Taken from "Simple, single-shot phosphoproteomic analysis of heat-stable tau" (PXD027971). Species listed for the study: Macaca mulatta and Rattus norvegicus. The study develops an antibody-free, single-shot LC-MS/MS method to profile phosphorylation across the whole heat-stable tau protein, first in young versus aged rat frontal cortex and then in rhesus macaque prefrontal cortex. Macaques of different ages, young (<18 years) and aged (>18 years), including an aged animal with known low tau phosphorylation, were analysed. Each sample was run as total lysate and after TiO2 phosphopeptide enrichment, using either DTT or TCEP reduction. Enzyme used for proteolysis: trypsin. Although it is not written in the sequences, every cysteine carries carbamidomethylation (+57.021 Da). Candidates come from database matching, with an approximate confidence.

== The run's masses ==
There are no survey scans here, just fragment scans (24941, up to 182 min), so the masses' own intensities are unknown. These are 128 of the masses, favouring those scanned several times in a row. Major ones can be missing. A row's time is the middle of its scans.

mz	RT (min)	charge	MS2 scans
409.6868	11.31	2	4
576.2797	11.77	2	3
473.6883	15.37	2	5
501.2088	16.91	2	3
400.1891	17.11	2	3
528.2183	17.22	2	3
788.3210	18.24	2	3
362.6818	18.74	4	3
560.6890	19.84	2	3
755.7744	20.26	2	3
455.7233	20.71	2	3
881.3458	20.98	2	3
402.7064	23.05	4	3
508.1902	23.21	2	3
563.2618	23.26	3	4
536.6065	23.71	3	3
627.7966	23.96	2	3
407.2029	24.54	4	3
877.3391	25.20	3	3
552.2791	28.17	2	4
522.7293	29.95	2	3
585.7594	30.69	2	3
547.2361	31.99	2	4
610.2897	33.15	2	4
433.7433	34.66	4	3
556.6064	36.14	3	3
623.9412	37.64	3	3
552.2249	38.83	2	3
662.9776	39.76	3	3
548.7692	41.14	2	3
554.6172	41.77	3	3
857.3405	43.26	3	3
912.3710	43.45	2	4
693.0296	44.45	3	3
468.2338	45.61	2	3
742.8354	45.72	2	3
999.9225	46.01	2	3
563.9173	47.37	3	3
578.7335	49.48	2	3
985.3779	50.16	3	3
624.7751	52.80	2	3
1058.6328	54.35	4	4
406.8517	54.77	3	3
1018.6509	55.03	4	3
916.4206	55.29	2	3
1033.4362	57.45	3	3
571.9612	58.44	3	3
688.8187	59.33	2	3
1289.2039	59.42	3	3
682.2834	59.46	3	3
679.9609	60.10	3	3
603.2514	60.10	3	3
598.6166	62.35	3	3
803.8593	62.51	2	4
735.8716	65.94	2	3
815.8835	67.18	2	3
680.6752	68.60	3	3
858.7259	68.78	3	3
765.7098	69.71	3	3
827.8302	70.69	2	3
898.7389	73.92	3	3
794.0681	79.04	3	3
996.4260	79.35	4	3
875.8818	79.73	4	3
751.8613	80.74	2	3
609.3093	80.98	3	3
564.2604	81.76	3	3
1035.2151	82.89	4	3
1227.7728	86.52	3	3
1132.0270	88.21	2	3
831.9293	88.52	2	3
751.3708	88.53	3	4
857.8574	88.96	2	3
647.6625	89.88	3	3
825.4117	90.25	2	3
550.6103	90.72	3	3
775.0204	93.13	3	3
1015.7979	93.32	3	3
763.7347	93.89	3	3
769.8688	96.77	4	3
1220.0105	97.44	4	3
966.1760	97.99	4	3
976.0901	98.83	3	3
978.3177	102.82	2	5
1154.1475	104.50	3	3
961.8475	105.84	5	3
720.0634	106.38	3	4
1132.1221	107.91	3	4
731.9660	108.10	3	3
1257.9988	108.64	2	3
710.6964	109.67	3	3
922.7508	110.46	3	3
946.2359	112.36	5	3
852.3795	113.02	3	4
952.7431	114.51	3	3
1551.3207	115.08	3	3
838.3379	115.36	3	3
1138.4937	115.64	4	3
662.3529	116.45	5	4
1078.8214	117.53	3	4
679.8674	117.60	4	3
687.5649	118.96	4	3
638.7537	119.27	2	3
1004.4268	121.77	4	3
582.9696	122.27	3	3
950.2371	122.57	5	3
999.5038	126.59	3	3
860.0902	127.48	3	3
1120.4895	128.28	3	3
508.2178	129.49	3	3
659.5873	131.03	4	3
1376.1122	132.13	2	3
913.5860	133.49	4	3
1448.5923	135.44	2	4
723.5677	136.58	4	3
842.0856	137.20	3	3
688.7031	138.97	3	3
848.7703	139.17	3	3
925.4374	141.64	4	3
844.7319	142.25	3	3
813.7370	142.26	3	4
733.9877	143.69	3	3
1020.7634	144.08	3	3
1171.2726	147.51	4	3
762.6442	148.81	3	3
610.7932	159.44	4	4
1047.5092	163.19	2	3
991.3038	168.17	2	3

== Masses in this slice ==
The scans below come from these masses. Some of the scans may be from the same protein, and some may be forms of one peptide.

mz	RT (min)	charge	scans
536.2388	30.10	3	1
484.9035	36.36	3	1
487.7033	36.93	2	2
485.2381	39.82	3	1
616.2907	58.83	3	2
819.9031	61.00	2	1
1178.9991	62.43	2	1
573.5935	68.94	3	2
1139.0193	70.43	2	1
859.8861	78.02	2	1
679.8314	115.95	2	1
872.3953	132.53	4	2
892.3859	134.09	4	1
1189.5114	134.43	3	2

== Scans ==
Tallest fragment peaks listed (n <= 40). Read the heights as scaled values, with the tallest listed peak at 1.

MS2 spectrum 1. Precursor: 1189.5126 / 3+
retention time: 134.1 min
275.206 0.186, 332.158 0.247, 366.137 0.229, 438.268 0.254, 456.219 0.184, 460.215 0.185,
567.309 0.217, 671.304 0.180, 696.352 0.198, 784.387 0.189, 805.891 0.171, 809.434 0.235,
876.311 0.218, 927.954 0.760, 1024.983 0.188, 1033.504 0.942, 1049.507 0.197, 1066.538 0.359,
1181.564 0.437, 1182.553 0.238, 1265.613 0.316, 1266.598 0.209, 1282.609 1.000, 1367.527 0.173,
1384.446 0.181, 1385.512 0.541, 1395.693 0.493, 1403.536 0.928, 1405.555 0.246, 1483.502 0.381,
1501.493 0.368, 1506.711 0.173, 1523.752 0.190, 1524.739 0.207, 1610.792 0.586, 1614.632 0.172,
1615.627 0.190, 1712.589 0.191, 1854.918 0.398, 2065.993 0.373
Likeliest peptide: GDEDTKDDS(ph)EETVPNPFSQLTDQELEEYKK (85%)
Protein: Adducin 2 (ADD2, F7CGX1)
Interpreted peaks: 1282.609 y10, 1033.504 y17^2+, 1403.536 b13-98, 927.954 y15^2+, 1610.792 y13, 1395.693 y11, 1181.564 y9, 1854.918 y15, 1483.502 b13-18, 2065.993 y17, 1501.493 b13, 1066.538 y8, 438.268 y3, 332.158 int PFS, 809.434 y6, 876.311 b8, 567.309 y4, 696.352 y5, 1049.507 y8-17, 1712.589 b15, 1523.752 y12, 1615.627 b15-98 M+1, 1024.983 y17-17^2+, 275.206 y2, 460.215 int PFSQ, 456.219 int PNPF, 1384.446 b12-18, 1506.711 y12-17, 1614.632 b15-98, 805.891 y13^2+

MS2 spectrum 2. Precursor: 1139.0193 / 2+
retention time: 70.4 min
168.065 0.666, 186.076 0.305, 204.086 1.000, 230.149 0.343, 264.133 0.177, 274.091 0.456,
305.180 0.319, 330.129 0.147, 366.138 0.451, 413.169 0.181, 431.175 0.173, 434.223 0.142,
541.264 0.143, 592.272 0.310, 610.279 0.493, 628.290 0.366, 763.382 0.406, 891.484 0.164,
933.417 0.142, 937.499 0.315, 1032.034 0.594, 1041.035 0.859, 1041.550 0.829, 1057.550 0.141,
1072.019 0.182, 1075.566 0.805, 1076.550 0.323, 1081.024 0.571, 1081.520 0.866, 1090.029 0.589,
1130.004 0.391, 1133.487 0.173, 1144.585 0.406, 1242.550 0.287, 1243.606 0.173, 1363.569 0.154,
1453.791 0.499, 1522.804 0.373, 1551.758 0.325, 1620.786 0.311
Likeliest peptide: EAETKS(ph)PLVS(ph)PSKSLEEGTK (95%)
Protein: Adducin 2 (ADD2, F7CGX1)
Interpreted peaks: 1075.566 y10, 1090.029 prec-98^2+, 1453.791 y14-98, 763.382 y7, 1144.585 y11-98, 1130.004 prec-18^2+, 628.290 b6-98, 230.149 y2-18, 1551.758 y14, 305.180 y3, 937.499 b9-98, 1620.786 y15-98, 1242.550 y11, 413.169 b4-18, 431.175 b4, 891.484 y8, 330.129 b3, 541.264 b5-18, 434.223 y4, 1057.550 y10-18

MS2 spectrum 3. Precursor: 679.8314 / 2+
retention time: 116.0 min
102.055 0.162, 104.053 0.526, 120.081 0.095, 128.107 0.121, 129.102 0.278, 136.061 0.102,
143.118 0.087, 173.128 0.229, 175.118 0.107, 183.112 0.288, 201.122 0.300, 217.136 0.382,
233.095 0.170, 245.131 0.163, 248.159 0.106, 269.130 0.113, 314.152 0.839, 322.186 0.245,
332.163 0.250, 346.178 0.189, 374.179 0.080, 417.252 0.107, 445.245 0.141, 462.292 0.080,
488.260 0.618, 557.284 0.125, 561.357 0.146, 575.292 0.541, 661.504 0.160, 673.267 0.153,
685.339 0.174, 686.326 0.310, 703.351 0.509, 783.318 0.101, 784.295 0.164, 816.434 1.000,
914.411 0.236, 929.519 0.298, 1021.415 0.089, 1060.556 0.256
Likeliest peptide: VTMILQSPS(ph)FR (98%)
Protein: Adducin 2 (ADD2, F7CGX1)
Interpreted peaks: 816.434 y7-98, 314.152 b3-18, 488.260 y4-98, 575.292 y5-98, 104.053 imm(M), 703.351 y6-98, 217.136 int MI-28, 201.122 b2, 929.519 y8-98, 183.112 b2-18, 1060.556 y9-98, 332.163 b3, 322.186 y2, 914.411 y7, 173.128 a2, 346.178 int TMI, 233.095 int TM, 784.295 y6-17, 245.131 int MI, 673.267 y5, 445.245 b4, 175.118 y1, 417.252 a4, 783.318 y6-18, 120.081 imm(F)

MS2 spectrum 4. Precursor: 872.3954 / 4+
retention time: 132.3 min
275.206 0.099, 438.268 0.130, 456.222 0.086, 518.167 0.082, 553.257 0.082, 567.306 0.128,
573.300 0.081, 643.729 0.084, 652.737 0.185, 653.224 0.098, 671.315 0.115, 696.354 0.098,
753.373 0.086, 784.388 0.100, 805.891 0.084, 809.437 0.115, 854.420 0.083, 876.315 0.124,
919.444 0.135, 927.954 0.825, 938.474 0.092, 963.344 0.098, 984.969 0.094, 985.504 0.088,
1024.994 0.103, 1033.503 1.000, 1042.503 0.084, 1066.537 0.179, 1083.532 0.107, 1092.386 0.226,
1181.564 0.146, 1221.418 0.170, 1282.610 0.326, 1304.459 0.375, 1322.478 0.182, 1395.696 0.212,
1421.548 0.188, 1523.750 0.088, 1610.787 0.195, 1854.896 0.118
Against scan 1, the neutral mass is about 79.96 Da lighter. Shared peaks include that scan's y10, y11, y12, y13, y13^2+, y15, y15^2+ and y17^2+. Shifted by that mass: scan 1's b13 to 1421.548.
Likeliest peptide: GDEDTKDDSEETVPNPFSQLTDQELEEYKK (99%)
Protein: Adducin 2 (ADD2, F7CGX1)
Interpreted peaks: 1033.503 y17^2+, 927.954 y15^2+, 1304.459 b12-18, 1282.610 y10, 1092.386 b10, 1395.696 y11, 1610.787 y13, 1421.548 b13, 652.737 b12-18^2+, 1322.478 b12, 1066.537 y8, 1221.418 b11, 1181.564 y9, 919.444 y15-17^2+, 438.268 y3, 567.306 y4, 876.315 b8, 1854.896 y15, 809.437 y6, 671.315 int PNPFSQ, 1024.994 y17-17^2+, 275.206 y2, 653.224 b12-17^2+, 963.344 b9, 696.354 y5, 984.969 y16^2+, 938.474 y7, 1523.750 y12, 753.373 y12-18^2+, 456.222 int PNPF, 805.891 y13^2+, 518.167 b5, 573.300 int PFSQL

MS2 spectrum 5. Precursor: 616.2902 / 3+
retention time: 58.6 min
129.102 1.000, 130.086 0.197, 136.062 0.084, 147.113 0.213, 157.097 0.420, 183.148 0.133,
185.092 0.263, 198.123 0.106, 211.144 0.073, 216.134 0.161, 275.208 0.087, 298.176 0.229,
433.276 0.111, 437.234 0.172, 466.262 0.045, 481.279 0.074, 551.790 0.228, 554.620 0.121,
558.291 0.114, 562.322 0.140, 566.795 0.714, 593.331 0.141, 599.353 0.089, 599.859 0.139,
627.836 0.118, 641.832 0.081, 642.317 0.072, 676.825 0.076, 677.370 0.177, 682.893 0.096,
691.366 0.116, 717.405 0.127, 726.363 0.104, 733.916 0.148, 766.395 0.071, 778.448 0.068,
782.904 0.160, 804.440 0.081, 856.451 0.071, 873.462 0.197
Likeliest peptide: SPLVS(ph)PSKS(ph)LEEGTKK (98%)
Protein: Adducin 2 (ADD2, F7CGX1)
Interpreted peaks: 129.102 y1-18, 157.097 a2, 185.092 b2, 298.176 b3, 147.113 y1, 873.462 y8-98, 130.086 y1-17, 437.234 y8-98^2+, 216.134 int SK, 782.904 y14-98^2+, 593.331 y11-98^2+, 562.322 y5, 183.148 int PL-28, 691.366 y6, 433.276 y4, 198.123 int SK-18, 726.363 y13-98^2+, 275.208 y2, 804.440 y7, 676.825 y12-98^2+, 211.144 int PL, 642.317 y11^2+, 778.448 b8-98, 466.262 b5-98

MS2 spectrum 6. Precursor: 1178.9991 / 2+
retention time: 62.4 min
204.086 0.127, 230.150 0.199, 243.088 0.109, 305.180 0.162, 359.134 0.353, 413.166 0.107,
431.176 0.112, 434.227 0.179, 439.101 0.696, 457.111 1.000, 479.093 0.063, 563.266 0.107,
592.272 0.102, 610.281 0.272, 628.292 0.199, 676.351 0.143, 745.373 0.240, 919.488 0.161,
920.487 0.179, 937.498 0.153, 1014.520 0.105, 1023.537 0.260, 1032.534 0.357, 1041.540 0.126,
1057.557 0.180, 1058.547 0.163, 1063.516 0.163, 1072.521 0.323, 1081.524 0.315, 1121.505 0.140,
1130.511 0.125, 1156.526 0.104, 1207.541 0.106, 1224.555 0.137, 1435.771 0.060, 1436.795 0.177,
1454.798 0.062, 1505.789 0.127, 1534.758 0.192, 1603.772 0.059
Relative to scan 2, this peptide measures about 79.96 Da heavier. Shared peaks include that scan's b4, y3 and y4.
Likeliest peptide: EAETKS(ph)PLVS(ph)PSKS(ph)LEEGTK (65%); else EAETKS(ph)PLVS(ph)PS(ph)KSLEEGTK (15%)
The peaks do not settle the modification site.
Protein: Adducin 2 (ADD2, F7CGX1)
Interpreted peaks for the first candidate: 745.373 y7-98, 230.150 y2-18, 628.292 b6-98, 1057.557 y10-98, 434.227 y4, 305.180 y3, 937.498 b9-98, 676.351 y6, 1224.555 y11-98, 431.176 b4, 563.266 y5, 413.166 b4-18

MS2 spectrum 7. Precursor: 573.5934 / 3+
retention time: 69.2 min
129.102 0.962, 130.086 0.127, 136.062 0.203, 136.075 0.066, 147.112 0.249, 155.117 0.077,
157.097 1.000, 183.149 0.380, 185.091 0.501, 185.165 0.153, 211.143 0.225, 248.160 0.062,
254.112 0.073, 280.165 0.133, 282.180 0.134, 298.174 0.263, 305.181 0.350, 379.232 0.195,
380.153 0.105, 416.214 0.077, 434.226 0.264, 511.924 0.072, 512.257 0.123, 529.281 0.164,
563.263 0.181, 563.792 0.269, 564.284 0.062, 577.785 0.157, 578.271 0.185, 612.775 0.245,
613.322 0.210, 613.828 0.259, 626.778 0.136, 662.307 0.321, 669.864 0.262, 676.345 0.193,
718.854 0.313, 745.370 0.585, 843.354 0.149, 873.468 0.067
Relative to scan 5, this peptide measures about 128.09 Da lighter. Shared peaks include scan 5's b2, b3 and y1. Moved by the same mass, divided by the ion's charge: that scan's y4 to 305.181 (y3 here), y5 to 434.226 (y4 here), y6 to 563.263 (y5 here), y7 to 676.345 (y6 here), y11^2+ to 578.271 (y10^2+ here).
Likeliest peptide: SPLVS(ph)PSKS(ph)LEEGTK (98%)
Protein: Adducin 2 (ADD2, F7CGX1)
Interpreted peaks: 157.097 a2, 129.102 y1-18, 745.370 y7-98, 185.091 b2, 183.149 int PL-28, 305.181 y3, 662.307 y12-98^2+, 718.854 y13-98^2+, 434.226 y4, 298.174 b3, 147.112 y1, 612.775 y11-98^2+, 211.143 int PL, 379.232 b4-18, 676.345 y6, 578.271 y10^2+, 563.263 y5, 529.281 y10-98^2+, 843.354 y7, 280.165 b3-18, 130.086 y1-17, 416.214 y4-18, 873.468 y8-98, 248.160 y2

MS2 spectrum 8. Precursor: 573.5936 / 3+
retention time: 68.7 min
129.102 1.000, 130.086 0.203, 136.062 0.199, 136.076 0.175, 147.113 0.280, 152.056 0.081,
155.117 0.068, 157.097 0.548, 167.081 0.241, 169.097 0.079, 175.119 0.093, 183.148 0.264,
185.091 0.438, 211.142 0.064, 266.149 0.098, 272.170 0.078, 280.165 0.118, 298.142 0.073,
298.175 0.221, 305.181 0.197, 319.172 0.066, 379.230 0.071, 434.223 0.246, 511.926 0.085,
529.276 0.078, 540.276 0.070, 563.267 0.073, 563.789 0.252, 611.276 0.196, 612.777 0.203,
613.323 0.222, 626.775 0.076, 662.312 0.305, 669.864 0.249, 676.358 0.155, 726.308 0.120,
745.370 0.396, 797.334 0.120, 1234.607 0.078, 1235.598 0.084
Same precursor as scan 7. Recurring here: scan 7's b2, b3, y1, y3, y4 and y5.
Likeliest peptide: SPLVS(ph)PSKS(ph)LEEGTK (90%); else SPLVS(ph)PS(ph)KSLEEGTK (10%)
The peaks do not settle the modification site.
Protein: Adducin 2 (ADD2, F7CGX1)
Interpreted peaks for the first candidate: 129.102 y1-18, 157.097 a2, 185.091 b2, 745.370 y7-98, 662.312 y12-98^2+, 147.113 y1, 183.148 int PL-28, 434.223 y4, 167.081 b2-18, 298.175 b3, 130.086 y1-17, 612.777 y11-98^2+, 305.181 y3, 280.165 b3-18, 529.276 y10-98^2+, 563.267 y5, 379.230 b4-18, 211.142 int PL

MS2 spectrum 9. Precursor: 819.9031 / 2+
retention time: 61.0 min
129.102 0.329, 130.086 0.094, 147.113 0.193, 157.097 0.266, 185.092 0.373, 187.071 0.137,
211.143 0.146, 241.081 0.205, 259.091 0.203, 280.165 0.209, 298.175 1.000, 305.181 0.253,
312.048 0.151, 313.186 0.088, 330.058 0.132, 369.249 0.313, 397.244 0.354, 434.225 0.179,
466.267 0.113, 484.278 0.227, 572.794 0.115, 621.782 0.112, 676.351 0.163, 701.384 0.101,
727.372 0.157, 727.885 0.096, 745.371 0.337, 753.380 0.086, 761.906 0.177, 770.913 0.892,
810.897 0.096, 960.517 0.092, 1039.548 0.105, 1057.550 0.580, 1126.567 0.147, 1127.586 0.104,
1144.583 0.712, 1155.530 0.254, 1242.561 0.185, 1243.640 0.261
Compared with scan 7, this peptide measures about 79.97 Da lighter. Shared peaks include scan 7's b2, b3, y1, y3, y4 and y6.
Likeliest peptide: SPLVSPSKS(ph)LEEGTK (90%); else SPLVSPS(ph)KSLEEGTK (10%)
The peaks do not settle the modification site.
Protein: Adducin 2 (ADD2, F7CGX1)
Interpreted peaks for the first candidate: 298.175 b3, 770.913 prec-98^2+, 1144.583 y11-98, 1057.550 y10-98, 185.092 b2, 397.244 b4, 745.371 y7-98, 129.102 y1-18, 369.249 a4, 157.097 a2, 1243.640 y12-98, 1155.530 y10, 305.181 y3, 484.278 b5, 280.165 b3-18, 241.081 int EE-18, 259.091 int EE, 147.113 y1, 1242.561 y11, 434.225 y4, 676.351 y6, 211.143 int PL, 187.071 int EG, 572.794 y11-98^2+, 466.267 b5-18, 621.782 y11^2+, 810.897 prec-18^2+, 130.086 y1-17, 313.186 int PSK

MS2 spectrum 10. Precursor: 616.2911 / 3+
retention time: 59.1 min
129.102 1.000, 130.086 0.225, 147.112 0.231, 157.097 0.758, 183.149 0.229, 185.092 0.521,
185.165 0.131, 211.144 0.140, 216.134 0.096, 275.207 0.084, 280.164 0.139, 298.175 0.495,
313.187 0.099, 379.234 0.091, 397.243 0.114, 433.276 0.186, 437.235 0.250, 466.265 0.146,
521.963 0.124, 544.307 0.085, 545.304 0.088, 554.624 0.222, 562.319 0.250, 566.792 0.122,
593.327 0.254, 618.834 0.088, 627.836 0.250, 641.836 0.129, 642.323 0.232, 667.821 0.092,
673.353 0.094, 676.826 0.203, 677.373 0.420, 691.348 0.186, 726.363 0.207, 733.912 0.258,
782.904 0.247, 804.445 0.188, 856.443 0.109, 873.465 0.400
The same precursor as scan 5. The peaks in common include that scan's b2, b3, y1, y2, y4, y5 and y7.
Likeliest peptide: SPLVS(ph)PSKS(ph)LEEGTKK (98%)
Protein: Adducin 2 (ADD2, F7CGX1)
Interpreted peaks: 129.102 y1-18, 157.097 a2, 185.092 b2, 298.175 b3, 873.465 y8-98, 593.327 y11-98^2+, 562.319 y5, 437.235 y8-98^2+, 782.904 y14-98^2+, 147.112 y1, 183.149 int PL-28, 130.086 y1-17, 726.363 y13-98^2+, 676.826 y12-98^2+, 804.445 y7, 433.276 y4, 466.265 b5-98, 211.144 int PL, 280.164 b3-18, 397.243 b4, 313.187 int PSK, 216.134 int SK, 673.353 y6-18, 379.234 b4-18, 544.307 y5-18, 275.207 y2

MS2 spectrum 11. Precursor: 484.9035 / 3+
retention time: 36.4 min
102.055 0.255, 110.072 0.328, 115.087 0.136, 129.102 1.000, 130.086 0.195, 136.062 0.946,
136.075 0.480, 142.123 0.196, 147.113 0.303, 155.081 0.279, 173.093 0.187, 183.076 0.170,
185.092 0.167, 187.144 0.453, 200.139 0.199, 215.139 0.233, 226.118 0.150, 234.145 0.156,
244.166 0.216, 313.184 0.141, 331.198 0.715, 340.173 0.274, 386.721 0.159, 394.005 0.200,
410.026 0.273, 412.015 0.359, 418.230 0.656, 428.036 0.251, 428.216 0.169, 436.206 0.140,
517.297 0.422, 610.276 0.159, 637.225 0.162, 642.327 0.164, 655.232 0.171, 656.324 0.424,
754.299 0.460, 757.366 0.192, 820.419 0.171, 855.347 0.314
Likeliest peptide: EAETKS(ph)PLVSPSK (80%); else EAET(ph)KSPLVSPSK (10%)
The peaks do not settle the modification site.
Protein: Adducin 2 (ADD2, F7CGX1)
Interpreted peaks for the first candidate: 129.102 y1-18, 331.198 y3, 418.230 y4, 517.297 y5, 147.113 y1, 102.055 a1, 130.086 y1-17, 173.093 a2, 183.076 b2-18, 234.145 y2, 313.184 y3-18

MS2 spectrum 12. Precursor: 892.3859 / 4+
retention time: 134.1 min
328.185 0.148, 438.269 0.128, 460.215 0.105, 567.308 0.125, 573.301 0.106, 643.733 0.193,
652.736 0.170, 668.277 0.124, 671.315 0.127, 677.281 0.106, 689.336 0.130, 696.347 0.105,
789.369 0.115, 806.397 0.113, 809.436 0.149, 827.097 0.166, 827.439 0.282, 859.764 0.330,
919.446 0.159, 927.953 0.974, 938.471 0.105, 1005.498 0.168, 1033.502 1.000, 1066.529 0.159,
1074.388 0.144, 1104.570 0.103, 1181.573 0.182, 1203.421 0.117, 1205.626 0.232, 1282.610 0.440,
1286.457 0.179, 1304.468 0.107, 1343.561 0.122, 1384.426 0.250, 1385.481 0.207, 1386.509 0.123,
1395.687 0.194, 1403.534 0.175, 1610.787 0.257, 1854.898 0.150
The same neutral mass as scan 1, in a different charge state and at about the same time. Shared peaks include that scan's y8, y9, y10, y11, y13, y15, y15^2+ and y17^2+.
Likeliest peptide: GDEDTKDDS(ph)EETVPNPFSQLTDQELEEYKK (65%); else GDEDT(ph)KDDSEETVPNPFSQLTDQELEEYKK (30%)
The peaks do not settle the modification site.
Protein: Adducin 2 (ADD2, F7CGX1)
Interpreted peaks for the first candidate: 1033.502 y17^2+, 927.953 y15^2+, 1282.610 y10, 1610.787 y13, 1384.426 b12-18, 1395.687 y11, 1181.573 y9, 1403.534 b13-98, 652.736 b12-98^2+, 919.446 y15-17^2+, 1066.529 y8, 1854.898 y15, 809.436 y6, 1074.388 b10-98, 689.336 y17^3+, 438.269 y3, 567.308 y4, 1203.421 b11-98, 1304.468 b12-98, 573.301 int PFSQL, 938.471 y7, 696.347 y5, 460.215 int PFSQ

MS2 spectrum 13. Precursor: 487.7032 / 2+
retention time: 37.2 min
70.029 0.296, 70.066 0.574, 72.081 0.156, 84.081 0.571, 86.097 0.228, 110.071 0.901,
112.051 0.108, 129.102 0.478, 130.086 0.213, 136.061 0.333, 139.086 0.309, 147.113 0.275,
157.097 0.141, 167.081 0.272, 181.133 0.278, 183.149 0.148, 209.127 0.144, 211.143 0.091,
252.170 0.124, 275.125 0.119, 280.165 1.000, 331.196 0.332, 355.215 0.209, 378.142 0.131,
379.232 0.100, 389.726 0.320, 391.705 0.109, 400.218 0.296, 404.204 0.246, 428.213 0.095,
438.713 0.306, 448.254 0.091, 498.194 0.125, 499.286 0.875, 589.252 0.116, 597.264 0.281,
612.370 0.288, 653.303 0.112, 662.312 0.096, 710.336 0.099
Likeliest peptide: S(ph)PLVS(ph)PSK (98%)
Protein: Adducin 2 (ADD2, F7CGX1)
Interpreted peaks: 280.165 b3-98, 499.286 y5-98, 70.066 imm(P), 84.081 imm(K-17), 129.102 y1-18, 331.196 y3, 438.713 prec-98^2+, 400.218 y4-98, 612.370 y6-98, 597.264 y5, 147.113 y1, 167.081 b2-98, 404.204 y7^2+, 86.097 imm(L/I), 130.086 y1-17, 355.215 y7-98^2+, 72.081 imm(V), 183.149 int PL-28, 378.142 b3, 498.194 y4, 379.232 b4-98, 211.143 int PL

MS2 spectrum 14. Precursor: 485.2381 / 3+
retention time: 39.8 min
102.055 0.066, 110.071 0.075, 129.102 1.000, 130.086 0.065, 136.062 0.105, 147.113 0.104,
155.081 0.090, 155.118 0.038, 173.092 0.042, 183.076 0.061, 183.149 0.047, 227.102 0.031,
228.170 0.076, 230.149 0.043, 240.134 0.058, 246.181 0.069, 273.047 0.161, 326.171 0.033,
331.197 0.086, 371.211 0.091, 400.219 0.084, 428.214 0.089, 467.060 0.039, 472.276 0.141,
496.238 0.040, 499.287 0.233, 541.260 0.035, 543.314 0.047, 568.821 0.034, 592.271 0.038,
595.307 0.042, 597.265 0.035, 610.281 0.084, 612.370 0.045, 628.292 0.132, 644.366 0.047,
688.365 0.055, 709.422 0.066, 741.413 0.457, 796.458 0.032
Likeliest peptide: EAETKSPLVS(ph)PSK as its M+1 isotope (99%)
Protein: Adducin 2 (ADD2, F7CGX1)
Interpreted peaks: 129.102 y1-18, 499.287 y5-98, 628.292 b6-18, 147.113 y1, 331.197 y3, 610.281 b11^2+, 400.219 y4-98, 709.422 y7-98, 102.055 a1, 130.086 y1-17, 183.076 b2-18, 612.370 y6-98, 173.092 a2, 597.265 y5, 541.260 b5-18, 796.458 y8-98

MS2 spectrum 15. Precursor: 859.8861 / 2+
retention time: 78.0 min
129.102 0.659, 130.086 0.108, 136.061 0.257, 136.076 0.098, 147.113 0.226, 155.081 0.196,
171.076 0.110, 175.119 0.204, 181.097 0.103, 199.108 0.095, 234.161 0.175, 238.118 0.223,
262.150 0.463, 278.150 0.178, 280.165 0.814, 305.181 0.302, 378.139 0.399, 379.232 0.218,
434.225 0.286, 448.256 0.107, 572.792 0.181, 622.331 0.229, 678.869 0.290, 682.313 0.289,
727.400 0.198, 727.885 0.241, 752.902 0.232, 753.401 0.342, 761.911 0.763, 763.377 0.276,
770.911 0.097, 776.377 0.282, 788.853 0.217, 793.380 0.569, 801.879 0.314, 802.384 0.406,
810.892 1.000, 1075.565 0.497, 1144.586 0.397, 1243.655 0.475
Same neutral mass as scan 7, in a different charge state, but 9 min later. A modification may sit on another residue here, which would move the fragments between the two sites. Shared peaks include scan 7's y1, y3 and y4.
Likeliest peptide: S(ph)PLVS(ph)PSKSLEEGTK (99%)
Protein: Adducin 2 (ADD2, F7CGX1)
Interpreted peaks: 810.892 prec-98^2+, 280.165 b3-98, 129.102 y1-18, 1075.565 y10, 1243.655 y12-98, 378.139 b3, 1144.586 y11-98, 305.181 y3, 678.869 y13-98^2+, 434.225 y4, 776.377 y14^2+, 763.377 y7, 622.331 y12-98^2+, 147.113 y1, 379.232 b4-98, 727.400 y14-98^2+, 572.792 y11-98^2+, 130.086 y1-17

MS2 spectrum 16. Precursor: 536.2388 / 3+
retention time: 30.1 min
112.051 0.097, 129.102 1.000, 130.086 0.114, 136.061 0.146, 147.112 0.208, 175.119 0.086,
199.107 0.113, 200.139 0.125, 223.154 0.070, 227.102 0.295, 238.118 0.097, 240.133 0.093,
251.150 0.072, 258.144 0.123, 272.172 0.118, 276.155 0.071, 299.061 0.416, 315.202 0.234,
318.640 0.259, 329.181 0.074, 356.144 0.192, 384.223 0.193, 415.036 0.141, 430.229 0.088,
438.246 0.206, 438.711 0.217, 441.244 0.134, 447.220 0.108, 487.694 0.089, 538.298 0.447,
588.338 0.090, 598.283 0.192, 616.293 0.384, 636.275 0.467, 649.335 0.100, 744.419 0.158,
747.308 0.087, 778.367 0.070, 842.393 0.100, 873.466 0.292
Likeliest peptide: GEKETAPEEPGS(ph)PAK (99%)
Protein: Adducin 2 (ADD2, F7CGX1)
Interpreted peaks: 129.102 y1-18, 636.275 y6, 538.298 y6-98, 616.293 b6, 318.640 y6^2+, 315.202 y3, 147.112 y1, 384.223 y4-98, 356.144 int PEE, 598.283 b6-18, 441.244 y5-98, 200.139 y2-18, 130.086 y1-17, 447.220 y9-98^2+, 842.393 b8, 487.694 y9-17^2+, 430.229 int KETA, 747.308 y7-18

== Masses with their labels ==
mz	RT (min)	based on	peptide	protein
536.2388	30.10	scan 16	GEKETAPEEPGS(ph)PAK	ADD2
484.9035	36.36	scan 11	EAETKS(ph)PLVSPSK (site uncertain)	ADD2
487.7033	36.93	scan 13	S(ph)PLVS(ph)PSK	ADD2
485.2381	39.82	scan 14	EAETKSPLVS(ph)PSK as its M+1 isotope	ADD2
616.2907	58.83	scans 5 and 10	SPLVS(ph)PSKS(ph)LEEGTKK	ADD2
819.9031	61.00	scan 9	SPLVSPSKS(ph)LEEGTK (site uncertain)	ADD2
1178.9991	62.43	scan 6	EAETKS(ph)PLVS(ph)PSKS(ph)LEEGTK (site uncertain)	ADD2
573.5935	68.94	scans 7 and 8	SPLVS(ph)PSKS(ph)LEEGTK	ADD2
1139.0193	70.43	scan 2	EAETKS(ph)PLVS(ph)PSKSLEEGTK	ADD2
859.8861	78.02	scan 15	S(ph)PLVS(ph)PSKSLEEGTK	ADD2
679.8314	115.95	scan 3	VTMILQSPS(ph)FR	ADD2
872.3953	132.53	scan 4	GDEDTKDDSEETVPNPFSQLTDQELEEYKK	ADD2
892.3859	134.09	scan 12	GDEDTKDDS(ph)EETVPNPFSQLTDQELEEYKK (site uncertain)	ADD2
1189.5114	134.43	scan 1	GDEDTKDDS(ph)EETVPNPFSQLTDQELEEYKK	ADD2

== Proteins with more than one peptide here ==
- Scans 1, 2, 3, 4, 5, 6, 7, 8, 9, 10, 11, 12, 13, 14, 15 and 16: 8 peptides of Adducin 2 (ADD2, F7CGX1). These scans cover residues 54-64, 541-570, 581-595 and 608-628 of its 726 residues.